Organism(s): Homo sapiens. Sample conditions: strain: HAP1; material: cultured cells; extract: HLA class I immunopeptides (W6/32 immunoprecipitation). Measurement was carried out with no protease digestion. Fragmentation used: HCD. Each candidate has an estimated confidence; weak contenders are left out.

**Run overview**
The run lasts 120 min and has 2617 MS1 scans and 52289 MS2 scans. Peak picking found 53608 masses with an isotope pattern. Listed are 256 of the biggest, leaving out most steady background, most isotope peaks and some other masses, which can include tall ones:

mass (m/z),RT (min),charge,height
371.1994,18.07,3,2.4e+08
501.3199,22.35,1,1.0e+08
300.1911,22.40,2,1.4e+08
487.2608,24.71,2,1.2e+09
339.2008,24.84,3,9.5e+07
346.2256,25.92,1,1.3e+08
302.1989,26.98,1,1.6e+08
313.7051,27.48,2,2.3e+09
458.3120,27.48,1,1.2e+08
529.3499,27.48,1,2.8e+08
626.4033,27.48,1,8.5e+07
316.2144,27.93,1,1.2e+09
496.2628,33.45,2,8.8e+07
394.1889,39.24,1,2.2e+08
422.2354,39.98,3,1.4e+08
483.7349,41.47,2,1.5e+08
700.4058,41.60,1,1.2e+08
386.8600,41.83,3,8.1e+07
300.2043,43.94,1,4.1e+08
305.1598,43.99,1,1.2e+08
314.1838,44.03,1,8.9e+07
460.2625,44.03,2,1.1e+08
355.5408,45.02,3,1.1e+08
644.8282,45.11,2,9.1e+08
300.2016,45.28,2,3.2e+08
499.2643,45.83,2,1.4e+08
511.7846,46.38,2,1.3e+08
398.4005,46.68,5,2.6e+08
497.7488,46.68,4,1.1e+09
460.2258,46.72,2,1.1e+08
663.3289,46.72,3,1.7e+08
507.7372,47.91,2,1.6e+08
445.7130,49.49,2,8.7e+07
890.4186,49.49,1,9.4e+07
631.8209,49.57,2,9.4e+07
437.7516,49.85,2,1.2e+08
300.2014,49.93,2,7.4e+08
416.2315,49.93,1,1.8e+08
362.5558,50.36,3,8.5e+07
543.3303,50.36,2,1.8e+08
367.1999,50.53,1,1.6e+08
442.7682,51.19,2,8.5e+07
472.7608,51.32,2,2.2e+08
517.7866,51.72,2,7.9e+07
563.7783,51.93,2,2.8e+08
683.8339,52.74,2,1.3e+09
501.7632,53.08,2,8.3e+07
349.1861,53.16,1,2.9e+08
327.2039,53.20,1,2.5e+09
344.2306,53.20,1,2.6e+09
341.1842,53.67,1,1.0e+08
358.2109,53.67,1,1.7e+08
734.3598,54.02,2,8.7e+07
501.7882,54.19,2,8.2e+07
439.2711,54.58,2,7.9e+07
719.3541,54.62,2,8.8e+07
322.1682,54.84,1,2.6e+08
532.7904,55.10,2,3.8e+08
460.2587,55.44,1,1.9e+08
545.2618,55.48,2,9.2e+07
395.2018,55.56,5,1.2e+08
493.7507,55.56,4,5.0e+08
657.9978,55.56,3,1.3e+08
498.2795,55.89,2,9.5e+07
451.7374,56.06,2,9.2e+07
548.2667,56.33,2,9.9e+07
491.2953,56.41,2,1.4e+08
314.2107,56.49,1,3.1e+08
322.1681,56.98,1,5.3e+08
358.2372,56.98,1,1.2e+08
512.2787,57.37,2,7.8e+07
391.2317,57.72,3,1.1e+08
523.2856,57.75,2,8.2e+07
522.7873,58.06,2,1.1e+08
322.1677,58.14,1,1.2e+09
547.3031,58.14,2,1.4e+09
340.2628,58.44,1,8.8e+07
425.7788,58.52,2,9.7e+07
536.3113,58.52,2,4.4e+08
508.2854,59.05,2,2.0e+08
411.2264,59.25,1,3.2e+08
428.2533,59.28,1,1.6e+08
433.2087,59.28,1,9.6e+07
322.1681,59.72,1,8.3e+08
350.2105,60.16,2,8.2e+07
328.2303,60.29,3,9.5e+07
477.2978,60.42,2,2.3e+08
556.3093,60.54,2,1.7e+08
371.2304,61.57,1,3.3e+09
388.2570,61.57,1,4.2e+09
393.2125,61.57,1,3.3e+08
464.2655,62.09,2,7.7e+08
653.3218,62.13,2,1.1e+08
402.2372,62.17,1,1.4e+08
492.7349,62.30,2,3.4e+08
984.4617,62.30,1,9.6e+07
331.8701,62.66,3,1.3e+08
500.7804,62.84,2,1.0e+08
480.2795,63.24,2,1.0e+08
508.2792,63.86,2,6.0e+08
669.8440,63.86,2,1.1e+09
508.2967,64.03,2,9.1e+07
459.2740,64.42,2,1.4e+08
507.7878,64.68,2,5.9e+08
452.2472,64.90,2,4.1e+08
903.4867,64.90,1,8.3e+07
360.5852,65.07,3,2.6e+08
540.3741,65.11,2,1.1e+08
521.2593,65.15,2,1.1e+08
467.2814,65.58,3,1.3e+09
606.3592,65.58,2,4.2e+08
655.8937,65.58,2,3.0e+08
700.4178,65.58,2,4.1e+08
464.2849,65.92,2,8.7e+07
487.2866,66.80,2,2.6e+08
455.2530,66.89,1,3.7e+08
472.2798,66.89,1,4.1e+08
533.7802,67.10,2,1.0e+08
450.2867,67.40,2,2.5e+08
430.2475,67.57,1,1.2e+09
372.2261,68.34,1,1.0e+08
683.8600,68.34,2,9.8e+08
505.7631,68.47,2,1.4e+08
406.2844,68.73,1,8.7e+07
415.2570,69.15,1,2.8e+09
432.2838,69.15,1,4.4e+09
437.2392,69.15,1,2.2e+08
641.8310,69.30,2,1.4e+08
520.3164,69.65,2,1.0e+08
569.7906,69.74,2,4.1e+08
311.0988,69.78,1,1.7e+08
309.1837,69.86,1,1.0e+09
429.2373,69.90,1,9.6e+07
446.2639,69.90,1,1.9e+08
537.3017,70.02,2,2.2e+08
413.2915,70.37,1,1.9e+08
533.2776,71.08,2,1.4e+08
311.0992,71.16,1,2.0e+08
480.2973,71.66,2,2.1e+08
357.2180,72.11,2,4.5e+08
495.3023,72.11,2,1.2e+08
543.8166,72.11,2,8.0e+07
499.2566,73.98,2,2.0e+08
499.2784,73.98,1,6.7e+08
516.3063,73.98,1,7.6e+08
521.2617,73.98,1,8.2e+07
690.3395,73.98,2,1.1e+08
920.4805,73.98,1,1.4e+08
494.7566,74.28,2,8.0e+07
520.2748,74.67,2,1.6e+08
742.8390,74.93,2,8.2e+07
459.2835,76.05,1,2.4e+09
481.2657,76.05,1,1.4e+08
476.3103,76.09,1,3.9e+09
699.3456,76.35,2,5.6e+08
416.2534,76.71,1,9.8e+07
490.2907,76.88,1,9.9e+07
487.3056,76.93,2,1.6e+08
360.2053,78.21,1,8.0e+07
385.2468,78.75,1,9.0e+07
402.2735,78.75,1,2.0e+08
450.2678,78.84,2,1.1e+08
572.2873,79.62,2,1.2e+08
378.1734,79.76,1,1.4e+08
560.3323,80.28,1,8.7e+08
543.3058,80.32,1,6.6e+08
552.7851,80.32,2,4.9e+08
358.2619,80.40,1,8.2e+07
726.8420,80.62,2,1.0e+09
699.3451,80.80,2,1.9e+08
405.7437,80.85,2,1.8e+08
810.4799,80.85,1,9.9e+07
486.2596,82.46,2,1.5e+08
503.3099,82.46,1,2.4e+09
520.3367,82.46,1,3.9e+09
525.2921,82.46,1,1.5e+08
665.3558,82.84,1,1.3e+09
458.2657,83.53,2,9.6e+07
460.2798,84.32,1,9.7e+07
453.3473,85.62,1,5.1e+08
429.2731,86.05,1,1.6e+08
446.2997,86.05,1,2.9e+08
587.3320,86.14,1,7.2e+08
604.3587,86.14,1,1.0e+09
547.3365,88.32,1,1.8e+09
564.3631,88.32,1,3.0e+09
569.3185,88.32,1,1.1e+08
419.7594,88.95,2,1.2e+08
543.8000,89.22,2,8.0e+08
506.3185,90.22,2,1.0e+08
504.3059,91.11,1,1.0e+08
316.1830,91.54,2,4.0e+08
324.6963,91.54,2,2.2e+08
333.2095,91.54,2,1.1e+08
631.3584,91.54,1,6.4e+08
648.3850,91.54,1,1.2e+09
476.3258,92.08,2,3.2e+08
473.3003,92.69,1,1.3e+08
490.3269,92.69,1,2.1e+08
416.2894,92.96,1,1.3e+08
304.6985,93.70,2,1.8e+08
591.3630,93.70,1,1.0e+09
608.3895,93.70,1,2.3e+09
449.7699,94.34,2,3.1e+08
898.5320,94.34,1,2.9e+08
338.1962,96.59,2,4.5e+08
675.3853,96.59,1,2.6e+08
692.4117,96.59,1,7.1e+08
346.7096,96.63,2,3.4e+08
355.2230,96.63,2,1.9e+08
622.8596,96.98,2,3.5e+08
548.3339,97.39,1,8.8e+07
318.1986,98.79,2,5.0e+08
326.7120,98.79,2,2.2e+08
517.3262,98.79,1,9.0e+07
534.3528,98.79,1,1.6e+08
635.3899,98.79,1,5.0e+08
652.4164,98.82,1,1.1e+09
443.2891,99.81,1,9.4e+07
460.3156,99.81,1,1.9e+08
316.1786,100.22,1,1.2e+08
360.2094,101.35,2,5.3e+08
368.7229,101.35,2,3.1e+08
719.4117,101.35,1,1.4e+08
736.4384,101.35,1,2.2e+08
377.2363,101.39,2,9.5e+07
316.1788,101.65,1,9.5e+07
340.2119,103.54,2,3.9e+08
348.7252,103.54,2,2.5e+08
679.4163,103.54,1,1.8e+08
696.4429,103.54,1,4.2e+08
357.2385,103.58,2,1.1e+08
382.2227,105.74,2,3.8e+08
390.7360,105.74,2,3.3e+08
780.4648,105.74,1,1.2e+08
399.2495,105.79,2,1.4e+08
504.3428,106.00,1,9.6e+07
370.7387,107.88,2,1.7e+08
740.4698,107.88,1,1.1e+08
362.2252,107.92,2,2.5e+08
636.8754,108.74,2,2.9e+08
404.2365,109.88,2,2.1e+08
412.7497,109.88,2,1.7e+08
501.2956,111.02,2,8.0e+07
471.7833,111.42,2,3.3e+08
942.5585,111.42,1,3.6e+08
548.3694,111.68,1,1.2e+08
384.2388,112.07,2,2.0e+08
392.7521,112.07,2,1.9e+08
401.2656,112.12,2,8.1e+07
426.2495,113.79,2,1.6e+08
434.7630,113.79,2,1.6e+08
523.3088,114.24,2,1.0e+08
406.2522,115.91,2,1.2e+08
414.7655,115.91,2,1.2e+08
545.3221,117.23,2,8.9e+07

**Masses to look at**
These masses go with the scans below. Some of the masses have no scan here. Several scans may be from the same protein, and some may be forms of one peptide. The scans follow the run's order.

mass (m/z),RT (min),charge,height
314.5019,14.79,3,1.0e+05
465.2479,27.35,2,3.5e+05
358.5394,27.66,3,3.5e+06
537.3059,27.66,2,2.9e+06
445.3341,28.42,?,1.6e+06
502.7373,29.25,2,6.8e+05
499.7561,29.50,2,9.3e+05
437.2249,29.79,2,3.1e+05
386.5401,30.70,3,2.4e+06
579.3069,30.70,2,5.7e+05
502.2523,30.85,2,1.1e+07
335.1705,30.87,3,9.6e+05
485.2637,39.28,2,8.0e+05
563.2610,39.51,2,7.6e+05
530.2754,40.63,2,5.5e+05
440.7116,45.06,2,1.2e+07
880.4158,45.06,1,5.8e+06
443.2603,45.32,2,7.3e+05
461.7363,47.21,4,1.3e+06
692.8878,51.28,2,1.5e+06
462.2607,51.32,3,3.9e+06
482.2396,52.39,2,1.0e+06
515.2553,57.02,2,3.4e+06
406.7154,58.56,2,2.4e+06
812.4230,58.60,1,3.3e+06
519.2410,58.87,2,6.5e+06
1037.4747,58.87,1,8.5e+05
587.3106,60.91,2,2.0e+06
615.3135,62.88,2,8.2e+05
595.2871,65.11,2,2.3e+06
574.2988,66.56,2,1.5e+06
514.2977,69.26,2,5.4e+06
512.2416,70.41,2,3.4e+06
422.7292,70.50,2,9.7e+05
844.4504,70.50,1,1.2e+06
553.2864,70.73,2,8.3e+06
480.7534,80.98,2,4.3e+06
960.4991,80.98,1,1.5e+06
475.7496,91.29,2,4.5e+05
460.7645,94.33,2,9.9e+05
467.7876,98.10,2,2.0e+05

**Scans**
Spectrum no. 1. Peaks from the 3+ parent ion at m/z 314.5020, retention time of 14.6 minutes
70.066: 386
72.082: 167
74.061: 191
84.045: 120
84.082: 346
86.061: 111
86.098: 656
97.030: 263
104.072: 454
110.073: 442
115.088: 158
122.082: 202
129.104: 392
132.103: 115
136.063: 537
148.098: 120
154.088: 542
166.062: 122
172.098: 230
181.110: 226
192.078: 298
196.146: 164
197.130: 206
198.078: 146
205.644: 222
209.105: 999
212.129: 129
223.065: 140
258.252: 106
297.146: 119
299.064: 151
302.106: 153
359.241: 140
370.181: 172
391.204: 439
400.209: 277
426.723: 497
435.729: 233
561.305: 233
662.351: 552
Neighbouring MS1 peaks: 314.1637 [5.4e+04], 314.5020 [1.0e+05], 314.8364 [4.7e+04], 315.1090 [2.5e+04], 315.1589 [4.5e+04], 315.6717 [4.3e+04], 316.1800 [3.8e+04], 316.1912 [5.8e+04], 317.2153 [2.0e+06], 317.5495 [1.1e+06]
Plausible peptides:
- AAHTSDRAL (confidence 0.99)
Fragment assignments:
imm L/I: 86.10
y6: 662.35
y8-H2O²⁺: 426.72
imm H: 110.07
y7-H2O²⁺: 391.20
y7²⁺: 400.21
y5: 561.31
y8²⁺: 435.73
imm T: 74.06
b7²⁺: 370.18
a2: 115.09
y3: 359.24
y1: 132.10

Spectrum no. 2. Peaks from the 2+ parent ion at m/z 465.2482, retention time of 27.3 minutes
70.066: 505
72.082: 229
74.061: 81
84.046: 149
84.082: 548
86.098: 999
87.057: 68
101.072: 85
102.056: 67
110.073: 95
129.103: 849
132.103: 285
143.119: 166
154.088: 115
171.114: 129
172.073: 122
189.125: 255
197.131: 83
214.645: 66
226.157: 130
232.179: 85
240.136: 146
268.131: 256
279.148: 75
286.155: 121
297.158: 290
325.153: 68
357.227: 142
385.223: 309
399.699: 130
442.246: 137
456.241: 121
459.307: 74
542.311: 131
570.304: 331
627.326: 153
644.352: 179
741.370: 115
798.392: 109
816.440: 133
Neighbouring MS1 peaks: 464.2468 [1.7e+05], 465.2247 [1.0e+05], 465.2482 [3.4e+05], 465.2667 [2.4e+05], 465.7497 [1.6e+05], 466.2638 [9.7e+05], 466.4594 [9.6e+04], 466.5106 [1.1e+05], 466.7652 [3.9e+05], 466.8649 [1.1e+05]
Plausible peptides:
- REVGQGNGL (confidence 0.99)
Fragment assignments:
imm L/I: 86.10
b5: 570.30
b3: 385.22
y1: 132.10
y2: 189.13
imm V: 72.08
b6: 627.33
imm E-H2O: 84.05
a3: 357.23
b4: 442.25
a5: 542.31
b8²⁺: 399.70
y2-H2O: 171.11
int(GN): 172.07
precursor-H2O²⁺: 456.24
b2: 286.16
b7: 741.37
b8: 798.39
imm Q: 101.07
imm N: 87.06
imm E: 102.06

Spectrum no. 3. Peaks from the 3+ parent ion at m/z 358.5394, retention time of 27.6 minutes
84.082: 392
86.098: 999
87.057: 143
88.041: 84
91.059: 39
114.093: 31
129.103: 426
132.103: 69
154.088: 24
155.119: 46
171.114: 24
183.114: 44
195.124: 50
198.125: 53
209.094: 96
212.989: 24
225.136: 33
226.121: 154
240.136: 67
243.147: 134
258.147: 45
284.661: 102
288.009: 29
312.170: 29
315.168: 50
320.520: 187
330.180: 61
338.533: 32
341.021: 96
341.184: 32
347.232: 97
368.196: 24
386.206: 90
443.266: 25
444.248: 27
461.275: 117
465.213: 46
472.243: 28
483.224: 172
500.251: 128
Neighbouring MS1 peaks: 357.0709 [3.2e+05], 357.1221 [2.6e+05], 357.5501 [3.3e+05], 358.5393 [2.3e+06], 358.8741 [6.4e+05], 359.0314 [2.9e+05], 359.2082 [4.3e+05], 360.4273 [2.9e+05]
Plausible peptides:
- KEGANINKSL (confidence 0.99)
Fragment assignments:
imm L/I: 86.10
imm K-NH3: 84.08
b5-NH3: 483.22
imm N: 87.06
int(NK): 243.15
b5: 500.25
y4: 461.28
y3: 347.23
b4: 386.21
y1: 132.10
b2-H2O: 240.14
int(NKS): 330.18
b3: 315.17
b2: 258.15
y1-H2O: 114.09
int(NKS-H2O): 312.17
y4-NH3: 444.25
y4-H2O: 443.27
b4-H2O: 368.20

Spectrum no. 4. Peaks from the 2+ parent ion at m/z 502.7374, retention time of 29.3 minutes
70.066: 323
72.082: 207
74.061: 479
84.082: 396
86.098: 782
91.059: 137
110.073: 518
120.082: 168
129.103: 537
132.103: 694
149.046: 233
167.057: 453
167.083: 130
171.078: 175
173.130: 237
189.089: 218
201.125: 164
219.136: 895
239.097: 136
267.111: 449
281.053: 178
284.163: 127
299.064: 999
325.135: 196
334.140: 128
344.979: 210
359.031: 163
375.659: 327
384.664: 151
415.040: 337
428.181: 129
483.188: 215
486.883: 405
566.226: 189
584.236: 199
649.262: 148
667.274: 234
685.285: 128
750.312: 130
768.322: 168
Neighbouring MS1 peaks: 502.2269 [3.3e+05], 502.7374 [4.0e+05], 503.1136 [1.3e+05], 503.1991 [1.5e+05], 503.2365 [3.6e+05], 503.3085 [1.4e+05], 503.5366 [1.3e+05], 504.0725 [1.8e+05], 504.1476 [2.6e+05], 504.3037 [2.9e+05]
Plausible peptides:
- HESETTTSL (confidence 0.99)
Fragment assignments:
y2: 219.14
imm L/I: 86.10
y1: 132.10
imm H: 110.07
imm T: 74.06
b2: 267.11
b6-H2O: 667.27
int(TS): 189.09
b4: 483.19
b5: 584.24
b5-H2O: 566.23
int(TS-H2O): 171.08
b7-H2O: 768.32
y2-H2O: 201.13
b7-H2O²⁺: 384.66
b8-H2O²⁺: 428.18
b6: 685.29
b6-H2O²⁺: 334.14

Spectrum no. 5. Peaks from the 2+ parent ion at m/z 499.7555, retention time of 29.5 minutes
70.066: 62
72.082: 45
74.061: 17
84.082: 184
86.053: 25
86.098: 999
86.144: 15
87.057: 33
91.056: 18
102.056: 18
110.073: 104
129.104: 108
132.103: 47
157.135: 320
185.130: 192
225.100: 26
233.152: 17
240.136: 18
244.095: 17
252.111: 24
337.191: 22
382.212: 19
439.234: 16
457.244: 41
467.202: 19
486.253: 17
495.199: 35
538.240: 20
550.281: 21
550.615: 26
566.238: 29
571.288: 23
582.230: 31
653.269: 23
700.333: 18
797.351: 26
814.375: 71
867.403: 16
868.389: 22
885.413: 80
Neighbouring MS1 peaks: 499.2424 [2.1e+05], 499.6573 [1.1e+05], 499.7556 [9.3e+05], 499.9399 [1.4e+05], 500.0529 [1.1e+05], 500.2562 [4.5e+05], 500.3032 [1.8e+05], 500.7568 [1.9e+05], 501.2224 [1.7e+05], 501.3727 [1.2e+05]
Plausible peptides:
- IANENHSTL (confidence 0.99)
Fragment assignments:
imm L/I: 86.10
a2: 157.14
b2: 185.13
imm H: 110.07
y8: 885.41
y7: 814.38
y1: 132.10
y4: 457.24
int(NENH): 495.20
imm N: 87.06
int(HS): 225.10
y7-NH3: 797.35
int(NH): 252.11
y5: 571.29
y8-NH3: 868.39
imm E: 102.06
y6: 700.33
imm T: 74.06
int(NE): 244.10
y2: 233.15
b8: 867.40
y4-H2O: 439.23

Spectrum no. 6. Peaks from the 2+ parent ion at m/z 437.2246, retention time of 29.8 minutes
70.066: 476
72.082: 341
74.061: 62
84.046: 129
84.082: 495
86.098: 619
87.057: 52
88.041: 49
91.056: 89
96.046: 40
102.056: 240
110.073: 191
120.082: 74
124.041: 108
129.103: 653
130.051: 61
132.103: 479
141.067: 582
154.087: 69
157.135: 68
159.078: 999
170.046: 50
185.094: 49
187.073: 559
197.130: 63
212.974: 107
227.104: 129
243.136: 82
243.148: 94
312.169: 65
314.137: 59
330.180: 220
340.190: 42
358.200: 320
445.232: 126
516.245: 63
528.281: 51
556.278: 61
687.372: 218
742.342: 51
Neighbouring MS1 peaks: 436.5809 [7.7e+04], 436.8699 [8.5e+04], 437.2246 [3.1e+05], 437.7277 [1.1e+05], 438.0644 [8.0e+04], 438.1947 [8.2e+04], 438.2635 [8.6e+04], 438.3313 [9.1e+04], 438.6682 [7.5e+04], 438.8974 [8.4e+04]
Plausible peptides:
- GEGGKSPEL (confidence 0.99)
Fragment assignments:
a2: 159.08
imm L/I: 86.10
b2: 187.07
imm K-NH3: 84.08
y1: 132.10
imm P: 70.07
y3: 358.20
imm E: 102.06
int(GGKS): 330.18
y7: 687.37
int(PE): 227.10
imm E-H2O: 84.05
y4: 445.23
int(GGK): 243.15
y2-H2O: 243.14
b6: 516.25
int(SPE): 314.14
b8: 742.34
int(SP): 185.09
y3-H2O: 340.19

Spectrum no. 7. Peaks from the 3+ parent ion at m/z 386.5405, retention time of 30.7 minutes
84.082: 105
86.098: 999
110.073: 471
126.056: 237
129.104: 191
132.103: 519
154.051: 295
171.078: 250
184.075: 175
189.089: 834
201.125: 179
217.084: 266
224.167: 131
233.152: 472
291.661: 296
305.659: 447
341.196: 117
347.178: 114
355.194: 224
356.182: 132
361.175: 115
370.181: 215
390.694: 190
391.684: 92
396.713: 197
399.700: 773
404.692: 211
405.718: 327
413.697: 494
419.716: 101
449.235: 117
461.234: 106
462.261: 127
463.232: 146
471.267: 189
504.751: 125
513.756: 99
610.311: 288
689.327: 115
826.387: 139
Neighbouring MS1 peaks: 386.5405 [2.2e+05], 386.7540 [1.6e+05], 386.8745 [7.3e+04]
Plausible peptides:
- SESRQTHVTL (confidence 0.99)
Fragment assignments:
imm L/I: 86.10
a2: 189.09
y1: 132.10
b7²⁺: 413.70
y2: 233.15
imm H: 110.07
b2: 217.08
b7-H2O²⁺: 404.69
y8²⁺: 471.27
int(VT): 201.13
b8²⁺: 463.23
b7: 826.39
y8-H2O²⁺: 462.26
b9-H2O²⁺: 504.75
b6: 689.33
b9²⁺: 513.76

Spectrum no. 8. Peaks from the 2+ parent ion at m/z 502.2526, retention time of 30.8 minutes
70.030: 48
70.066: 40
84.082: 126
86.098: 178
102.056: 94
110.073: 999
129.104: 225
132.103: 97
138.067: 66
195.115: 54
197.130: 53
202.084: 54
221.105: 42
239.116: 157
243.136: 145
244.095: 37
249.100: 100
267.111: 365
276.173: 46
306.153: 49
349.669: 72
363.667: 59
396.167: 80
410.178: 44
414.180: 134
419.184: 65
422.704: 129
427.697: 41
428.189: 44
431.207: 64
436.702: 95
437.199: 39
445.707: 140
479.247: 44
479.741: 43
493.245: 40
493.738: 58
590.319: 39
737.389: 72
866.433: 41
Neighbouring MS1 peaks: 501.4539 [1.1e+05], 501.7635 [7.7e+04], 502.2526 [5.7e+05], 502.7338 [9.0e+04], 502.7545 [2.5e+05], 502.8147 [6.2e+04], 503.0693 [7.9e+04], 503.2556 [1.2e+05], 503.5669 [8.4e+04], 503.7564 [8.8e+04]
Plausible peptides:
- HEFKSNEL (confidence 0.99)
Fragment assignments:
imm H: 110.07
b2: 267.11
imm L/I: 86.10
a2: 239.12
y2-H2O: 243.14
b3: 414.18
imm K-NH3: 84.08
b2-H2O: 249.10
y1: 132.10
b7²⁺: 436.70
imm E: 102.06
b3-H2O: 396.17
y6: 737.39
b6-NH3²⁺: 363.67
precursor-NH3²⁺: 493.74
int(SN): 202.08
b5-H2O²⁺: 306.15
int(FK): 276.17
b7-NH3²⁺: 428.19
b7-H2O²⁺: 427.70
y7: 866.43
precursor-H2O²⁺: 493.25
b7²⁺ M+1: 437.20
y5: 590.32
int(NE): 244.10

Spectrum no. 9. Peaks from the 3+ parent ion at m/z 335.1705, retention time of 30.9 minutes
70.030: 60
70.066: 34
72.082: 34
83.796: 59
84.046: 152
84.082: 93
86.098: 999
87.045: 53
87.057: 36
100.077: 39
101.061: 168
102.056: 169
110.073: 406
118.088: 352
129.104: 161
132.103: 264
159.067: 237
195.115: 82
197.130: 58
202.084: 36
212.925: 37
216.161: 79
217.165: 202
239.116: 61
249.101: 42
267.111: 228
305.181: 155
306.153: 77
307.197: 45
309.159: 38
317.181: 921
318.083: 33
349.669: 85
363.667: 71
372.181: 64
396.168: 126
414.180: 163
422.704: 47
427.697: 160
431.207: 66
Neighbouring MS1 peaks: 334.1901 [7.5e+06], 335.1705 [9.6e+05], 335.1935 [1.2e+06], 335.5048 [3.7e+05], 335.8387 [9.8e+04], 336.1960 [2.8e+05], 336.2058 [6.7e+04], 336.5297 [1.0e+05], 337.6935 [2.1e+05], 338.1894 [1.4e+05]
The same neutral mass as scan 8, in a different charge state and at about the same time. The peaks in common include scan 8's b2, b3 and y1.
Plausible peptides:
- HEFKSNEL (confidence 0.98)
Fragment assignments:
imm L/I: 86.10
imm H: 110.07
y1: 132.10
b2: 267.11
imm E: 102.06
b3: 414.18
b7-H2O²⁺: 427.70
imm E-H2O: 84.05
b3-H2O: 396.17
imm K-NH3: 84.08
b5-H2O²⁺: 306.15
b6-NH3²⁺: 363.67
b6²⁺: 372.18
a2: 239.12
b2-H2O: 249.10
imm N: 87.06
int(SN): 202.08

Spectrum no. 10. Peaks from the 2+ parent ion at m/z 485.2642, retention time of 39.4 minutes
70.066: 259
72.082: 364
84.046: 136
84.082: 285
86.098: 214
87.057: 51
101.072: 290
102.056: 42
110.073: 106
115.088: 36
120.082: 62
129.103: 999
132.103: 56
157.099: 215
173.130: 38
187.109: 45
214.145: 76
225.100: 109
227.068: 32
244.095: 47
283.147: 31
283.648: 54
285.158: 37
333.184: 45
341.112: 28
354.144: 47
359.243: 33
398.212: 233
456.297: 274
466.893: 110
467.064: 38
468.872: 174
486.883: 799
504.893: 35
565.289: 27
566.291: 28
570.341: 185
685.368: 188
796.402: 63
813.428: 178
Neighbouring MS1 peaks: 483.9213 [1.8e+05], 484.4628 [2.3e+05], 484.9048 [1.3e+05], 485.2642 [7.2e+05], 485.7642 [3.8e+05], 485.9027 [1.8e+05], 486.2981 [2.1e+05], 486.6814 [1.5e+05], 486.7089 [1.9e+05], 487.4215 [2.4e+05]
Plausible peptides:
- GVQDNPRAL (confidence 0.99)
Fragment assignments:
a2: 129.10
imm V: 72.08
imm Q: 101.07
y4: 456.30
imm P: 70.07
y7-H2O²⁺: 398.21
b2: 157.10
imm L/I: 86.10
y6: 685.37
y5: 570.34
y7: 813.43
imm Q-NH3: 84.05
y7-NH3: 796.40
y1: 132.10
imm N: 87.06
int(QD): 244.10
b3: 285.16
y3: 359.24

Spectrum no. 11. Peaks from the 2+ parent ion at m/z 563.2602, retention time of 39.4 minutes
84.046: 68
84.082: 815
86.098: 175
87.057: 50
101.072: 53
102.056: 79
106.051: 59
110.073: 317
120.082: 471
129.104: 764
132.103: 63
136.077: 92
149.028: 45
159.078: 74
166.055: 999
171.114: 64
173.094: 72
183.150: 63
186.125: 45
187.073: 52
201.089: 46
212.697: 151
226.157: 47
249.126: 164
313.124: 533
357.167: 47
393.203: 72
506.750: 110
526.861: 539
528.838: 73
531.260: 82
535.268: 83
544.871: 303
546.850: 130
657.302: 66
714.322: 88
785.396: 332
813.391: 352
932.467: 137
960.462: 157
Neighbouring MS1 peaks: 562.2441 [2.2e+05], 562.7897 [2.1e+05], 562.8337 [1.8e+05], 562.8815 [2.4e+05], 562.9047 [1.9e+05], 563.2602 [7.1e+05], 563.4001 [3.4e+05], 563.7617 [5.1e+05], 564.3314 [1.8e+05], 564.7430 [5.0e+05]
Plausible peptides:
- GEQRGEGVFM[Oxidation] (confidence 0.99)
Fragment assignments:
y1: 166.06
y2: 313.12
imm F: 120.08
b8: 813.39
a8: 785.40
y2-CH4SO: 249.13
b9: 960.46
a9: 932.47
b7: 714.32
precursor-CH4SO²⁺: 531.26
imm E: 102.06
a2: 159.08
imm E-H2O: 84.05
b6: 657.30
imm Q: 101.07
b2: 187.07

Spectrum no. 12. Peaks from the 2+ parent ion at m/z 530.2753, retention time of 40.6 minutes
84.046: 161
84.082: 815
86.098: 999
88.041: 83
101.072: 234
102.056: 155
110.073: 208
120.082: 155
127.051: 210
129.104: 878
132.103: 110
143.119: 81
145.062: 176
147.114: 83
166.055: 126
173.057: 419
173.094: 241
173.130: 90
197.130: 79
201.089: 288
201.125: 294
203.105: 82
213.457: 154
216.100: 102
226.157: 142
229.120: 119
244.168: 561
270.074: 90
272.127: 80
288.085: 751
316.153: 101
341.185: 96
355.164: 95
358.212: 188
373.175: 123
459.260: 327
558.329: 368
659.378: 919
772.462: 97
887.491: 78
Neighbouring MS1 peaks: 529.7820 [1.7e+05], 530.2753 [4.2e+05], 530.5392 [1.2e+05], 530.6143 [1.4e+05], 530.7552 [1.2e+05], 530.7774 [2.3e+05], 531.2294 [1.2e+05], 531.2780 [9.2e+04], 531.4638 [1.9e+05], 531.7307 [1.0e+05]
Plausible peptides:
- GDDLTVTNPK (confidence 0.99)
Fragment assignments:
imm L/I: 86.10
y6: 659.38
y1-H2O: 129.10
imm K-NH3: 84.08
b3: 288.09
y2: 244.17
b2: 173.06
y5: 558.33
y4: 459.26
int(TV): 201.13
y3: 358.21
a2: 145.06
y2-H2O: 226.16
int(DL): 229.12
int(TN): 216.10
y7: 772.46
y3-NH3: 341.19
b3-H2O: 270.07
int(TV-CO): 173.13
y1: 147.11
imm D: 88.04
y8: 887.49

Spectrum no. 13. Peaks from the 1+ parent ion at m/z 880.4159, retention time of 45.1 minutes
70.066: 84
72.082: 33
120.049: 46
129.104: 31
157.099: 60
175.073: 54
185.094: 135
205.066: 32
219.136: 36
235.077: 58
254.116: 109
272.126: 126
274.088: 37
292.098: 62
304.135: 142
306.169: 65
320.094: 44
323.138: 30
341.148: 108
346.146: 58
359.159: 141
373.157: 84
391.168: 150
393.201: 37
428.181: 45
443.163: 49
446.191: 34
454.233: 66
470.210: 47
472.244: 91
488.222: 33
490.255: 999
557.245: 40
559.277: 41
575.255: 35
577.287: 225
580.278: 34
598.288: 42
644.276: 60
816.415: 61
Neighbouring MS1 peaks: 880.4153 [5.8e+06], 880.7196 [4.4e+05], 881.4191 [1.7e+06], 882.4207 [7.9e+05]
Plausible peptides:
- VGM[Oxidation]SPSSSL (confidence 0.99)
Fragment assignments:
y5: 490.26
y6: 577.29
b4: 391.17
b3: 304.14
int(SPSS): 359.16
int(SP): 185.09
int(SPS): 272.13
int(SPS-H2O): 254.12
y5-H2O: 472.24
b4-H2O: 373.16
imm P: 70.07
y3: 306.17
int(GM[Oxidation]S): 292.10
precursor-CH4SO: 816.42
b7-H2O: 644.28
b2: 157.10
int(M[Oxidation]S): 235.08
int(SS): 175.07
b5-H2O: 470.21
b7-CH4SO: 598.29
y6-H2O: 559.28
b6-H2O: 557.25
int(GM[Oxidation]S-H2O): 274.09
y4: 393.20
y2: 219.14
b6: 575.26
imm V: 72.08
b5: 488.22
int(GM[Oxidation]): 205.07
a2: 129.10

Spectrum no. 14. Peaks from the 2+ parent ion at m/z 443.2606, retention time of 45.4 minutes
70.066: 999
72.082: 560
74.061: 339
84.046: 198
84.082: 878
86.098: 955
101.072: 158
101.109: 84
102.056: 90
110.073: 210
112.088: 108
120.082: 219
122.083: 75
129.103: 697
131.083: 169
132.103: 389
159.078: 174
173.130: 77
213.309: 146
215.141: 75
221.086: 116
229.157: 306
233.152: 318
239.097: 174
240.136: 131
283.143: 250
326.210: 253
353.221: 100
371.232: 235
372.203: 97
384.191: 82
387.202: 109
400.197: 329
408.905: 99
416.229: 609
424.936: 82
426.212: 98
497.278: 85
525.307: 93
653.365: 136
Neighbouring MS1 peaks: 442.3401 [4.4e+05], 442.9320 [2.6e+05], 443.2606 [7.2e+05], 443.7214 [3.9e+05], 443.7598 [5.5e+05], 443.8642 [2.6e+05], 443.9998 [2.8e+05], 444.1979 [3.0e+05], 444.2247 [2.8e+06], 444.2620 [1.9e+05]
Plausible peptides:
- KELPGQTL (confidence 0.99)
Fragment assignments:
imm P: 70.07
imm L/I: 86.10
imm K-NH3: 84.08
y1: 132.10
imm T: 74.06
y2: 233.15
int(PGQ): 283.14
b3: 371.23
imm E-H2O: 84.05
imm Q: 101.07
b6: 653.37
b2-H2O: 240.14
b3-H2O: 353.22
b5: 525.31
imm E: 102.06
y5-H2O: 497.28
a1: 101.11
int(PGQT): 384.19
y2-H2O: 215.14

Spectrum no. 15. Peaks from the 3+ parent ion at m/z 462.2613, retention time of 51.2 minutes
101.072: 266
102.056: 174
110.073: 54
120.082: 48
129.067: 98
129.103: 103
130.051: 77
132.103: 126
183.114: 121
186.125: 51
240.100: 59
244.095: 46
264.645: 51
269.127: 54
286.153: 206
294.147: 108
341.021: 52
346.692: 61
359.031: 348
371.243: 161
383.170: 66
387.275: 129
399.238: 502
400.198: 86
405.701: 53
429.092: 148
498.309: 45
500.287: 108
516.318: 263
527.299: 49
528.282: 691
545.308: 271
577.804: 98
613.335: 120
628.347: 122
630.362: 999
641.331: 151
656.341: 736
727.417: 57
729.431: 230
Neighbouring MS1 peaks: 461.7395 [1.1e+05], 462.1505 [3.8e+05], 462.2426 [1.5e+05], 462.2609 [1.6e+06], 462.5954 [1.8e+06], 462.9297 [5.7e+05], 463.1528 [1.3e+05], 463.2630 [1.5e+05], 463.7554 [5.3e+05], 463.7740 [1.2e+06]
Plausible peptides:
- REIEQVNERVL (confidence 0.99)
Fragment assignments:
y5: 630.36
b5: 656.34
b4: 528.28
b3: 399.24
imm Q: 101.07
y4: 516.32
y6: 729.43
b2: 286.15
imm E: 102.06
a3: 371.24
y3: 387.28
y1: 132.10
a5: 628.35
y5-NH3: 613.34
a4: 500.29
b9²⁺: 577.80
int(NER): 400.20
b2-NH3: 269.13
b4²⁺: 264.65
int(NE): 244.10
y4-H2O: 498.31

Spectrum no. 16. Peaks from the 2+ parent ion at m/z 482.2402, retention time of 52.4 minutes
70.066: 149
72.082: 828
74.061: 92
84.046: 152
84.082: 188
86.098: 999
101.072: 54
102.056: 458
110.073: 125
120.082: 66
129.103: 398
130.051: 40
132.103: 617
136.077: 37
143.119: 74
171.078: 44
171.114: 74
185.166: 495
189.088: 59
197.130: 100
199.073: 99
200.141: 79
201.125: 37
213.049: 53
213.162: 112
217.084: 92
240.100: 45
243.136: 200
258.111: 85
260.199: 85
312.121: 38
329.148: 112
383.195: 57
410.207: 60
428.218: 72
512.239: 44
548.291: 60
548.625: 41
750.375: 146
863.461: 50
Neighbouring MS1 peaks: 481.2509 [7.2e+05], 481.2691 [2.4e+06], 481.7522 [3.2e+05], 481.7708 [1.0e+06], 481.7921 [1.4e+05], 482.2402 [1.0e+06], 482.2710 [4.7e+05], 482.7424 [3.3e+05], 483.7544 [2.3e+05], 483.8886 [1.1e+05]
Plausible peptides:
- QEAVTSSEL (confidence 0.98)
Fragment assignments:
imm L/I: 86.10
imm V: 72.08
y1: 132.10
imm E: 102.06
y2-H2O: 243.14
imm E-H2O: 84.05
b3: 329.15
int(SE-H2O): 199.07
imm T: 74.06
int(SE): 217.08
b2: 258.11
int(AV): 171.11
int(AV-CO): 143.12
b4: 428.22
b4-H2O: 410.21
int(TS): 189.09
a1: 101.07
b2-H2O: 240.10
b5-NH3: 512.24
int(TS-H2O): 171.08
b3-NH3: 312.12
int(VT): 201.13

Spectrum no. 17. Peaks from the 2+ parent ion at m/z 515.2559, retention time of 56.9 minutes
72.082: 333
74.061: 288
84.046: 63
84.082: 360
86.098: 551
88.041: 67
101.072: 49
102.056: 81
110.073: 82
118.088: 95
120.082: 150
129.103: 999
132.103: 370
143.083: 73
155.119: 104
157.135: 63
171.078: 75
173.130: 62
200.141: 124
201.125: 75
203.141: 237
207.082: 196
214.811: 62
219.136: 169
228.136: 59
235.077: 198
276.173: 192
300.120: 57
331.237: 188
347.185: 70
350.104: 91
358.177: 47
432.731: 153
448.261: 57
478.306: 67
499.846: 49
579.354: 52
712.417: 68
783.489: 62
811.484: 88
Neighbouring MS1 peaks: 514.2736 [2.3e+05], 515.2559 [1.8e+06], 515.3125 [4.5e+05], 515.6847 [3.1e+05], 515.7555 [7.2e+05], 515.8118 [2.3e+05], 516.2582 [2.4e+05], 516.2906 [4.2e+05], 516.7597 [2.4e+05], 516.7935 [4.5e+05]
Plausible peptides:
- M[Oxidation]SDTTFKAL (confidence 0.99)
Fragment assignments:
imm L/I: 86.10
y1: 132.10
imm K-NH3: 84.08
imm T: 74.06
y2: 203.14
b2: 235.08
a2: 207.08
y3: 331.24
y8-H2O²⁺: 432.73
imm F: 120.08
b3: 350.10
b2-CH4SO: 171.08
imm D: 88.04
y4: 478.31
int(TFKA): 448.26
y5: 579.35

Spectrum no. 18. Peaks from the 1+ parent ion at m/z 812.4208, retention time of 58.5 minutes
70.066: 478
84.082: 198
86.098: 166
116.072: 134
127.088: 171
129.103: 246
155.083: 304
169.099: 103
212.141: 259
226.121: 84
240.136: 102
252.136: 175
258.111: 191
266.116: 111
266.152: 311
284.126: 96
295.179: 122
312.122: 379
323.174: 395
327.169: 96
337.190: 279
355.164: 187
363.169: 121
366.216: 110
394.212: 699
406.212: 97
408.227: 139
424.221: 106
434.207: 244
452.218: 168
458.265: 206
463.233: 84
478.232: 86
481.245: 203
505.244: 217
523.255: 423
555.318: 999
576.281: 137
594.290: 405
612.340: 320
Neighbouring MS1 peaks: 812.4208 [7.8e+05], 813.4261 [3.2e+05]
Plausible peptides:
- AEGPPAASL (confidence 0.99)
Fragment assignments:
y6: 555.32
imm P: 70.07
b6: 523.26
b7: 594.29
int(GPPA): 323.17
y7: 612.34
int(PPA): 266.15
int(GP): 155.08
int(PPAA): 337.19
b5-H2O: 434.21
b6-H2O: 505.24
y5: 458.27
b3: 258.11
b4: 355.16
int(GPP): 252.14
int(GP-CO): 127.09
b5: 452.22
imm L/I: 86.10
b7-H2O: 576.28
int(EGP-H2O): 266.12
a5: 424.22
int(PA): 169.10
int(PAA): 240.14
int(EGP): 284.13
a4: 327.17

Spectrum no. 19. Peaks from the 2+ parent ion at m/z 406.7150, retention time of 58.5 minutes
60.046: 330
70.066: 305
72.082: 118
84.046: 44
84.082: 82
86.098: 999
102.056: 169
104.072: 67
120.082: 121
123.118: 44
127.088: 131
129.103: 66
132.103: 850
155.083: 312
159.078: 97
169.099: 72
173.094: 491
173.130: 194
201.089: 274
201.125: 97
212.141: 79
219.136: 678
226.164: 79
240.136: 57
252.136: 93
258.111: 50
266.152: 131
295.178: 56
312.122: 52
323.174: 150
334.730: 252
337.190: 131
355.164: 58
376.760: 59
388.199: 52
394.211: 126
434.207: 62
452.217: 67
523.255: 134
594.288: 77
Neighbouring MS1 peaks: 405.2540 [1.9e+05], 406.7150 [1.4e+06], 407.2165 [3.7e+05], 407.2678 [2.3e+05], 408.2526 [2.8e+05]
The same neutral mass as scan 18, at another charge and at about the same time. The peaks in common include that scan's b3, b4, b5, b6 and b7.
Plausible peptides:
- AEGPPAASL (confidence 0.98)
Fragment assignments:
imm L/I: 86.10
y1: 132.10
y2: 219.14
a2: 173.09
imm S: 60.05
int(GP): 155.08
imm P: 70.07
b2: 201.09
imm E: 102.06
int(GPPA): 323.17
b6: 523.26
int(GP-CO): 127.09
int(PPAA): 337.19
int(PPA): 266.15
int(AS): 159.08
y2-H2O: 201.13
int(GPP): 252.14
b7: 594.29
int(PA): 169.10
b5: 452.22
b5-H2O: 434.21
b4: 355.16
int(PAA): 240.14
b3: 258.11
imm E-H2O: 84.05

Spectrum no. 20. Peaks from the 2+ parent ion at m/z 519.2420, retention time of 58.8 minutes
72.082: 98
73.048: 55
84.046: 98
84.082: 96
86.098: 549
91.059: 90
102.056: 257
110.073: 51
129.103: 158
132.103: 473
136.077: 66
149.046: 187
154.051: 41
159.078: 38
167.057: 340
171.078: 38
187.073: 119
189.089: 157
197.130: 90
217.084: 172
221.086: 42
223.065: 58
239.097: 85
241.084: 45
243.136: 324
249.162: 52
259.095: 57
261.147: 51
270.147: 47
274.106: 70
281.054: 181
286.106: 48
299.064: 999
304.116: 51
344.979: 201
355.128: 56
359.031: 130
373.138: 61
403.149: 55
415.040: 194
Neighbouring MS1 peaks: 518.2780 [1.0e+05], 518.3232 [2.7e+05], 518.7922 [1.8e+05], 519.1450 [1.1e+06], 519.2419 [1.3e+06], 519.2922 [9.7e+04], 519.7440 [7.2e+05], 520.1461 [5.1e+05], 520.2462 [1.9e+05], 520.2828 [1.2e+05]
Plausible peptides:
- SESSLSGEEL (confidence 0.90)
Fragment assignments:
imm L/I: 86.10
y1: 132.10
y2-H2O: 243.14
imm E: 102.06
b2: 217.08
a2: 189.09
imm E-H2O: 84.05
int(SGE): 274.11
b4-H2O: 373.14
int(SGEE): 403.15
y2: 261.15
b3: 304.12
b3-H2O: 286.11

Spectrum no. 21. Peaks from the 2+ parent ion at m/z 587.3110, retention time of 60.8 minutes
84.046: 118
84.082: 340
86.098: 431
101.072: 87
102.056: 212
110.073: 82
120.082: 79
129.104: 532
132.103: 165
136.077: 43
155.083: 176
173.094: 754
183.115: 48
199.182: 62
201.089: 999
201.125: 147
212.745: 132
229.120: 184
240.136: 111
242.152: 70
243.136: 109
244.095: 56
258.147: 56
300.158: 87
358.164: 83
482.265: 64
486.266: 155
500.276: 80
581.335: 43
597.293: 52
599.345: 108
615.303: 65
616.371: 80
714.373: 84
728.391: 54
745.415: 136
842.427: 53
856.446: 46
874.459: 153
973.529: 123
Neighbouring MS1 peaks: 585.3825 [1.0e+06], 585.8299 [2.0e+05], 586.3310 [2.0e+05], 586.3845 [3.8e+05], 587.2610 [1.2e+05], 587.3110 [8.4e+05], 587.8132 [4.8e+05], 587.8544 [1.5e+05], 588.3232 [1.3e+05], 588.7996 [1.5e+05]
Plausible peptides:
- AEVEEKIDQL (confidence 0.99)
Fragment assignments:
b2: 201.09
a2: 173.09
imm L/I: 86.10
imm K-NH3: 84.08
imm E: 102.06
int(EV): 229.12
y1: 132.10
int(VEEK): 486.27
y7: 874.46
int(EV-CO): 201.13
y6: 745.42
y8: 973.53
imm E-H2O: 84.05
int(EK-H2O): 240.14
y2-NH3: 243.14
y5-NH3: 599.35
imm Q: 101.07
b3: 300.16
y3-NH3: 358.16
y5: 616.37
int(EEKI): 500.28
y2-H2O: 242.15
int(DQ): 244.10
int(EK): 258.15
y6-NH3: 728.39
y7-H2O: 856.45

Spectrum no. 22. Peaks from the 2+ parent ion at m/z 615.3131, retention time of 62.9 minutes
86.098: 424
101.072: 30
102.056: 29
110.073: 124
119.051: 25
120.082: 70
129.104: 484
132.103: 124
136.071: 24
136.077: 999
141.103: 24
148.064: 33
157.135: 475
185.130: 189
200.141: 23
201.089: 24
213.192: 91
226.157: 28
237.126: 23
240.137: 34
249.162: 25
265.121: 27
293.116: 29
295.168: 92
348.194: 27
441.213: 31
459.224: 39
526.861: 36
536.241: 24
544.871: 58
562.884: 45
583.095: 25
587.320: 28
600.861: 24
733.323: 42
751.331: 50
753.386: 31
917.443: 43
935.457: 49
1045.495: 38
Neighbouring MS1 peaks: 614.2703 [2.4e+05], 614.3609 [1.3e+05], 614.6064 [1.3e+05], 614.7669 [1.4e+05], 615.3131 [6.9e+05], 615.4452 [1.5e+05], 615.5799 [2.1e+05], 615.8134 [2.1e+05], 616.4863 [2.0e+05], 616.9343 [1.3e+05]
Plausible peptides:
- ALYEKDNTYL (confidence 0.99)
Fragment assignments:
imm Y: 136.08
a2: 157.14
imm L/I: 86.10
b2: 185.13
y1: 132.10
y2: 295.17
b8: 935.46
b8-H2O: 917.44
b4-H2O: 459.22
y8: 1045.50
y6: 753.39
int(YE): 293.12
imm E: 102.06
b5-H2O: 587.32
b3: 348.19
int(TY): 265.12
int(YEKD): 536.24
int(TY-CO): 237.13

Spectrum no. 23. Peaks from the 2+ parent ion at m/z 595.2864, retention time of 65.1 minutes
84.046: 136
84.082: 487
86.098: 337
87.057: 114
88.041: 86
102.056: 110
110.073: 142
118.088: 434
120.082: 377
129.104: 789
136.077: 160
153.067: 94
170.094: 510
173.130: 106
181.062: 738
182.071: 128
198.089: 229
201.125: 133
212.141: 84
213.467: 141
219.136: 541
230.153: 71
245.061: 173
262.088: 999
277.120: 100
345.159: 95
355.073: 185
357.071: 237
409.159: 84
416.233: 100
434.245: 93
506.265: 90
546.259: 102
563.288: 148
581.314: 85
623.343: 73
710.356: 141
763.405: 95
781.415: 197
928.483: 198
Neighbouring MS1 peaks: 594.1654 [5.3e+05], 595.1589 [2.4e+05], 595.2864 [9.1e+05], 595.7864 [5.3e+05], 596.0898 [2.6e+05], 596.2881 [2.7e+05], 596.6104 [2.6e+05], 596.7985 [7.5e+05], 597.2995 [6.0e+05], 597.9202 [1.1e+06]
Plausible peptides:
- NM[Oxidation]FGTKFETV (confidence 0.99)
Fragment assignments:
b2: 262.09
y2: 219.14
imm K-NH3: 84.08
y1: 118.09
imm F: 120.08
b2-CH4SO: 198.09
y8: 928.48
y7: 781.42
b2-NH3: 245.06
precursor-CH4SO²⁺: 563.29
imm E-H2O: 84.05
y2-H2O: 201.13
a1: 87.06
imm E: 102.06
b3-CH4SO: 345.16
y7-H2O: 763.41
int(FGTK): 434.25
int(TKFE): 506.27
b3: 409.16
y5: 623.34

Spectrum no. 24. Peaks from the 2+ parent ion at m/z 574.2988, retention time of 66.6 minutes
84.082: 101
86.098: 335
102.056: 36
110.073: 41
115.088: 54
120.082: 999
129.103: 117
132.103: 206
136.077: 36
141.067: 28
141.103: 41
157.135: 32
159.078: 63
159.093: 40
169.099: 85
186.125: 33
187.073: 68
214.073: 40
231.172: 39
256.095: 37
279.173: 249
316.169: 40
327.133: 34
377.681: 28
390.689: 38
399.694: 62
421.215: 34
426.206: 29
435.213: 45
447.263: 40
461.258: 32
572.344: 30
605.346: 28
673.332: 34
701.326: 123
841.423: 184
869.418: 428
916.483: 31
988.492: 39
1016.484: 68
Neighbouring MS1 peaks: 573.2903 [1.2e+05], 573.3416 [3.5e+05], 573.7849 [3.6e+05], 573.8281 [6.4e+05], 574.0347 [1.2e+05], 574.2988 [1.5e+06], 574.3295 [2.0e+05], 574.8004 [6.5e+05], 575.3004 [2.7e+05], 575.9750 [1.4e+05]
Plausible peptides:
- AEERGGTPAFL (confidence 0.99)
Fragment assignments:
imm F: 120.08
b9: 869.42
imm L/I: 86.10
y2: 279.17
y1: 132.10
a9: 841.42
b7: 701.33
int(PA): 169.10
b10: 1016.48
int(GT): 159.08
b8²⁺: 399.69
b9²⁺: 435.21
int(PA-CO): 141.10
int(PAF): 316.17
y4: 447.26
a10: 988.49
b8-H2O²⁺: 390.69
imm E: 102.06
a7: 673.33
b9-H2O²⁺: 426.21
int(GT-H2O): 141.07

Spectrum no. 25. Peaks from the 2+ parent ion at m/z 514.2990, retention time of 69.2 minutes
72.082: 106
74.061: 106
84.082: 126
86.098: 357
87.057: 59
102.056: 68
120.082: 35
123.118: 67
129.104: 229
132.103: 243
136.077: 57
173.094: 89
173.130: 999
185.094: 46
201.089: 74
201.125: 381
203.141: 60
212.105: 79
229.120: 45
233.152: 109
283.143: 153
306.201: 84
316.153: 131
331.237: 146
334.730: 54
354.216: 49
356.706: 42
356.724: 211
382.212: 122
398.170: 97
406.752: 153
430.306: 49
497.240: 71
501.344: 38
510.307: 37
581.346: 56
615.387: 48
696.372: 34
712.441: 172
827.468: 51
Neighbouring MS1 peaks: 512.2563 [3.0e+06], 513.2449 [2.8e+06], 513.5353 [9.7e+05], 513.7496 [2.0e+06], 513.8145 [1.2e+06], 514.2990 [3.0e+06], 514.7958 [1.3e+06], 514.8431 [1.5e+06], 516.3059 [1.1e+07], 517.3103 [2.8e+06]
Plausible peptides:
- SLDPNAVKAL (confidence 0.99)
Fragment assignments:
a2: 173.13
b2: 201.13
imm L/I: 86.10
y1: 132.10
y7²⁺: 356.72
y7: 712.44
int(PNA): 283.14
y3: 331.24
b3: 316.15
imm K-NH3: 84.08
int(PNAV): 382.21
imm V: 72.08
int(DPNA): 398.17
int(PN): 212.11
y2: 203.14
imm N: 87.06
int(PNAVKA): 581.35
y8: 827.47
y4: 430.31
y6: 615.39
int(LD): 229.12
y5: 501.34
int(PNAVK): 510.31

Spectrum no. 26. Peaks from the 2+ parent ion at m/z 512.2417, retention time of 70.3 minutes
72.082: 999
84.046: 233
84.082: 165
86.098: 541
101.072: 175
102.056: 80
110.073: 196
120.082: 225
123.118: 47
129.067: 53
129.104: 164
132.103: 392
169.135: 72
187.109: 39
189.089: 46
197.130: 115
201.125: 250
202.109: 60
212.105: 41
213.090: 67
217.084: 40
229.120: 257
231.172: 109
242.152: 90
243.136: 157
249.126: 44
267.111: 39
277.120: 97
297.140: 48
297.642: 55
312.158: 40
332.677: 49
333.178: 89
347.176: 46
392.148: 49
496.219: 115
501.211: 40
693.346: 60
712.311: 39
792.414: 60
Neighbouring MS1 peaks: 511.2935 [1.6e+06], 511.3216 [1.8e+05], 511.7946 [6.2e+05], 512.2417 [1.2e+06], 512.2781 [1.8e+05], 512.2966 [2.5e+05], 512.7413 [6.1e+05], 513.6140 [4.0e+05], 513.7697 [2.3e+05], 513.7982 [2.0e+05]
Plausible peptides:
- VEFEDGSQL (confidence 0.75)
- VEFEDGSQI (confidence 0.15)
These differ only by I and L, which have the same mass.
Fragment assignments (first sequence):
imm V: 72.08
imm L/I: 86.10
y1: 132.10
b2: 229.12
a2: 201.13
imm E-H2O: 84.05
imm F: 120.08
imm Q: 101.07
y2-NH3: 243.14
int(EF): 277.12
y2-H2O: 242.15
imm E: 102.06
int(FED): 392.15
int(EF-CO): 249.13
y5-H2O: 501.21

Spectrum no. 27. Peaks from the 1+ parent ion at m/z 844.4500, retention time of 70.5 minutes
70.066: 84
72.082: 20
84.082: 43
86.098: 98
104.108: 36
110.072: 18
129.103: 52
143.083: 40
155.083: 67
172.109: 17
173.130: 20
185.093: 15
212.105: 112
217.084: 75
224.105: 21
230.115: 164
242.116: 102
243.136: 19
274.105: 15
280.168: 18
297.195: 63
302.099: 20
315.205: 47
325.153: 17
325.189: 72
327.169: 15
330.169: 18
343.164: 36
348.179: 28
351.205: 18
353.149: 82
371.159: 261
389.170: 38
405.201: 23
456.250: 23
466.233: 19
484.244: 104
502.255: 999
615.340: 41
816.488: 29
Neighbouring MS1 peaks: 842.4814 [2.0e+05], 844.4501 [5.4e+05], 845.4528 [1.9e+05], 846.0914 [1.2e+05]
Plausible peptides:
- AASLPGSEL (confidence 0.99)
Fragment assignments:
y5: 502.26
int(PGSE): 371.16
b3: 230.12
y5-H2O: 484.24
int(PGS): 242.12
imm L/I: 86.10
imm P: 70.07
int(SE): 217.08
b4-H2O: 325.19
int(PG): 155.08
y6: 615.34
b2: 143.08
y3: 348.18
y4: 405.20
int(PGS-H2O): 224.11
y2-H2O: 243.14
y3-H2O: 330.17
int(GSE): 274.11

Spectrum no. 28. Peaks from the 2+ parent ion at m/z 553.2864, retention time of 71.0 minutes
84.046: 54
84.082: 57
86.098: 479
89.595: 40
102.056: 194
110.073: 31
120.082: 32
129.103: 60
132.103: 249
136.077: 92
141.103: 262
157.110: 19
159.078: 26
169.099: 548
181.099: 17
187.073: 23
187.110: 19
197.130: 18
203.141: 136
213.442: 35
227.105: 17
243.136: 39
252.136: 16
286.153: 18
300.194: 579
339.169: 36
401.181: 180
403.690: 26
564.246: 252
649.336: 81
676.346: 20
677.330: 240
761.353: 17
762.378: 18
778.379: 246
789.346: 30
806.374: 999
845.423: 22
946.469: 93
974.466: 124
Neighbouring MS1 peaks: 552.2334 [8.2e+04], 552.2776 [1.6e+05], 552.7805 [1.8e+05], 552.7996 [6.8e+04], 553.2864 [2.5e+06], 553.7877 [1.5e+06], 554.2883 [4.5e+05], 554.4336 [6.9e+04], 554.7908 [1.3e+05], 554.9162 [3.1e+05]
Plausible peptides:
- REDYIEPAL (confidence 0.99)
Fragment assignments:
b6: 806.37
y3: 300.19
int(PA): 169.10
imm L/I: 86.10
int(PA-CO): 141.10
b4: 564.25
y1: 132.10
a6: 778.38
b5: 677.33
imm E: 102.06
b3: 401.18
y2: 203.14
b8: 974.47
a8: 946.47
imm Y: 136.08
a5: 649.34
imm E-H2O: 84.05
int(IE): 243.14
b5²⁺: 339.17
b6-NH3: 789.35
b6²⁺: 403.69
b2: 286.15
int(EP): 227.11

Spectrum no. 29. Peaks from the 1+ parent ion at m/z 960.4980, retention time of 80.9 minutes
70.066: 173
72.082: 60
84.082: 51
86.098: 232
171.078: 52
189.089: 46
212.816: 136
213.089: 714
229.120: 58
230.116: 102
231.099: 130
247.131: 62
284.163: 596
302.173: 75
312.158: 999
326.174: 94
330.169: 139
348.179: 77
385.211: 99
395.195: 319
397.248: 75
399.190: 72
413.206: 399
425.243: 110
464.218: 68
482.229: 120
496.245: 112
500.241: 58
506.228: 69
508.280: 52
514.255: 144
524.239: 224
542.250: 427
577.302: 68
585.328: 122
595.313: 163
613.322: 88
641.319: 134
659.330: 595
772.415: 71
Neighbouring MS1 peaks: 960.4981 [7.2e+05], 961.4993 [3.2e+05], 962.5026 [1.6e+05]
Plausible peptides:
- STLPDVTEV (confidence 0.99)
Fragment assignments:
int(PDV): 312.16
y6: 659.33
int(PDVTE): 542.25
int(PDVT): 413.21
imm L/I: 86.10
imm P: 70.07
b6-H2O: 595.31
b5: 514.26
y3-H2O: 330.17
y6-H2O: 641.32
a6: 585.33
b5-H2O: 496.25
int(LPDV): 425.24
int(LPD): 326.17
b6: 613.32
y3: 348.18
b3: 302.17
y7: 772.42
y2: 247.13
imm V: 72.08
y2-H2O: 229.12
b2: 189.09

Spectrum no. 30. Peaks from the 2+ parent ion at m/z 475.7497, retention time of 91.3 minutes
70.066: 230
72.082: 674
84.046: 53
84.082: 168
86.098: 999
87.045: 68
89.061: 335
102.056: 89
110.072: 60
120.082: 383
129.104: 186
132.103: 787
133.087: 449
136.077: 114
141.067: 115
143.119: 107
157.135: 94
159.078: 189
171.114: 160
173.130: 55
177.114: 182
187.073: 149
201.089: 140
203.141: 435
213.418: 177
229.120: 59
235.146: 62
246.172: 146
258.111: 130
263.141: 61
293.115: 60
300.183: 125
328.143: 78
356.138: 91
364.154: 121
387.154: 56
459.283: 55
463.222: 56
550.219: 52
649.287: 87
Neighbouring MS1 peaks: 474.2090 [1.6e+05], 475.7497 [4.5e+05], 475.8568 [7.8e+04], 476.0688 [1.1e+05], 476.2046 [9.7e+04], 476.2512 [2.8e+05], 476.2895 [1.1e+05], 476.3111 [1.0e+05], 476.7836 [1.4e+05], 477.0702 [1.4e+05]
Plausible peptides:
- GEAEYVVAL (confidence 0.99)
Fragment assignments:
imm L/I: 86.10
y1: 132.10
imm V: 72.08
y2: 203.14
a2: 159.08
int(VA): 171.11
b2: 187.07
int(EA): 201.09
b3: 258.11
int(AEY): 364.15
imm Y: 136.08
int(VA-CO): 143.12
imm E: 102.06
b6: 649.29
int(YV-CO): 235.15
int(YV): 263.14
int(EY): 293.12
int(AEYV): 463.22
b4: 387.15
imm E-H2O: 84.05
b5: 550.22

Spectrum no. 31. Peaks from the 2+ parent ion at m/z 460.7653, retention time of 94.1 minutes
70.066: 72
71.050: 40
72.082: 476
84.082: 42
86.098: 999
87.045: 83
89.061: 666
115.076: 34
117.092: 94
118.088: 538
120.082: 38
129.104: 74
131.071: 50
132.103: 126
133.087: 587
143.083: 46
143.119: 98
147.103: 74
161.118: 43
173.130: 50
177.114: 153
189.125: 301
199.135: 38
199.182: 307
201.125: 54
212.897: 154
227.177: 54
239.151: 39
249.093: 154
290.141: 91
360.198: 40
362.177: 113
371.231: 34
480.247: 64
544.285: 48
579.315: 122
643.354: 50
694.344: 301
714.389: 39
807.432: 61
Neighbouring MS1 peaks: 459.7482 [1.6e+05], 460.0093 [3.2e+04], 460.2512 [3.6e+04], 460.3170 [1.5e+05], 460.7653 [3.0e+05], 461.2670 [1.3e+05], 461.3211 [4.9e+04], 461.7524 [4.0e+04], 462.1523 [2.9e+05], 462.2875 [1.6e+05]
Plausible peptides:
- TM[Oxidation]IVSLAAV (confidence 0.99)
Fragment assignments:
imm L/I: 86.10
y1: 118.09
imm V: 72.08
y2: 189.13
b2: 249.09
b3: 362.18
int(SL): 201.13
int(SL-CO): 173.13
b6-H2O: 643.35
int(AA): 143.08
int(M[Oxidation]IV): 360.20
b7-H2O: 714.39
int(VSLA): 371.23

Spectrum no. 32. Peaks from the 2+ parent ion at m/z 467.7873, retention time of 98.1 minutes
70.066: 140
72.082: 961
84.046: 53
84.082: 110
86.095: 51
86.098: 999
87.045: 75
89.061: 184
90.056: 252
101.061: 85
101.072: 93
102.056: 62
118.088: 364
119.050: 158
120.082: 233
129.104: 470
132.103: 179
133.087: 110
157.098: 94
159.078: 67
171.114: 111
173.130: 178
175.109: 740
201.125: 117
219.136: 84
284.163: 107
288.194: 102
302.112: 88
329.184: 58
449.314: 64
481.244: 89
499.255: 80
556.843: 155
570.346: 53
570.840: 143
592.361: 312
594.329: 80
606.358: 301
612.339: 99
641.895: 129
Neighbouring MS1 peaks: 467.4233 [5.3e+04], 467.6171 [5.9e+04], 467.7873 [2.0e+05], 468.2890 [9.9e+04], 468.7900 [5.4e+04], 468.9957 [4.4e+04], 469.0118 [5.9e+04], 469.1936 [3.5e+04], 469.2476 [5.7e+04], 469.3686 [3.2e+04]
Plausible peptides: no confident match

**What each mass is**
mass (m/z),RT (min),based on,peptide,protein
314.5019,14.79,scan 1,AAHTSDRAL,BCAR1
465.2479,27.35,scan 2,REVGQGNGL,PLEKHM1
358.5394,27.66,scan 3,KEGANINKSL,KIF1A (or a close relative)
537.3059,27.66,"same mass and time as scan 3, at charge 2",KEGANINKSL,KIF1A (or a close relative)
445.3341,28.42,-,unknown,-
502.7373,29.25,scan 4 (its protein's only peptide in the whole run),HESETTTSL,SSBP1 (rests on one peptide)
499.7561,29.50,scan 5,IANENHSTL,BICD1
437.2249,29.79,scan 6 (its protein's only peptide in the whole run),GEGGKSPEL,CAMKK1 (rests on one peptide)
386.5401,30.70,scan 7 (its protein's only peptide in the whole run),SESRQTHVTL,KLHL17 (rests on one peptide)
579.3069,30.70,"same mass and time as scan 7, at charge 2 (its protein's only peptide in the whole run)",SESRQTHVTL,KLHL17 (rests on one peptide)
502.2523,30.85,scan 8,HEFKSNEL,CSE1L
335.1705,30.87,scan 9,HEFKSNEL,CSE1L
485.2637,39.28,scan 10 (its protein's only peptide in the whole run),GVQDNPRAL,CEP89 (rests on one peptide)
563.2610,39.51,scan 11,GEQRGEGVFM[Oxidation],DYNLT2B
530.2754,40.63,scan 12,GDDLTVTNPK,ENO1 (or a close relative)
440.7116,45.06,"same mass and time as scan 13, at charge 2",VGM[Oxidation]SPSSSL,KIF1A
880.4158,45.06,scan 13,VGM[Oxidation]SPSSSL,KIF1A
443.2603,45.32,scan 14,KELPGQTL,SCRIB
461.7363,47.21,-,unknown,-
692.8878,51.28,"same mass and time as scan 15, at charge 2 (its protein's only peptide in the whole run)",REIEQVNERVL,TFPT (rests on one peptide)
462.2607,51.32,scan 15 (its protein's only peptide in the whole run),REIEQVNERVL,TFPT (rests on one peptide)
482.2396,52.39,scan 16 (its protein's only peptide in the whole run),QEAVTSSEL,PIGS (rests on one peptide)
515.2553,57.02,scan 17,M[Oxidation]SDTTFKAL,CAPZA1 (or a close relative)
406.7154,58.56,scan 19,AEGPPAASL,ANKRD11
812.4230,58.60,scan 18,AEGPPAASL,ANKRD11
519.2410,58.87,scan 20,SESSLSGEEL,EIF3CL (or a close relative)
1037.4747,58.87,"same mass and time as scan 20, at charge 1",SESSLSGEEL,EIF3CL (or a close relative)
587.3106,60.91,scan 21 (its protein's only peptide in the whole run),AEVEEKIDQL,SNX2 (rests on one peptide)
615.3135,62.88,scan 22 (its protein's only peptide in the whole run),ALYEKDNTYL,CDK5RAP3 (rests on one peptide)
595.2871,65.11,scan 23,NM[Oxidation]FGTKFETV,MPP1
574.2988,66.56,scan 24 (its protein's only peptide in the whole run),AEERGGTPAFL,PDLIM2 (rests on one peptide)
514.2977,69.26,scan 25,SLDPNAVKAL,PDS5A
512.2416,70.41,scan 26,VEFEDGSQL (I or L uncertain),KDM4A (or a close relative)
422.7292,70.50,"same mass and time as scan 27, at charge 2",AASLPGSEL,SEC16A
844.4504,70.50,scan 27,AASLPGSEL,SEC16A
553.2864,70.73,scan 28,REDYIEPAL,KDM4A
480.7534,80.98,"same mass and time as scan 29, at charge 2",STLPDVTEV,AQR
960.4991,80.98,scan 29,STLPDVTEV,AQR
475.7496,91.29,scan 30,GEAEYVVAL,AQR
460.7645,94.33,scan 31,TM[Oxidation]IVSLAAV,ARL6IP1
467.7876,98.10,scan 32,unknown,-

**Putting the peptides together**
- Scans 3 and 13: 2 peptides of Kinesin-like protein KIF1A (KIF1A, Q12756). These scans cover residues 266-275 and 399-407 of its 1690 residues. 1 of the peptides could also come from a close relative.
- Scans 26 and 28: 2 peptides of Lysine-specific demethylase 4A (KDM4A, O75164). These scans cover residues 988-996 and 1050-1058 of its 1064 residues. 1 of the peptides could also come from a close relative.
- Scans 29 and 30: 2 peptides of RNA helicase aquarius (AQR, O60306). These scans cover residues 956-964 and 1202-1210 of its 1485 residues.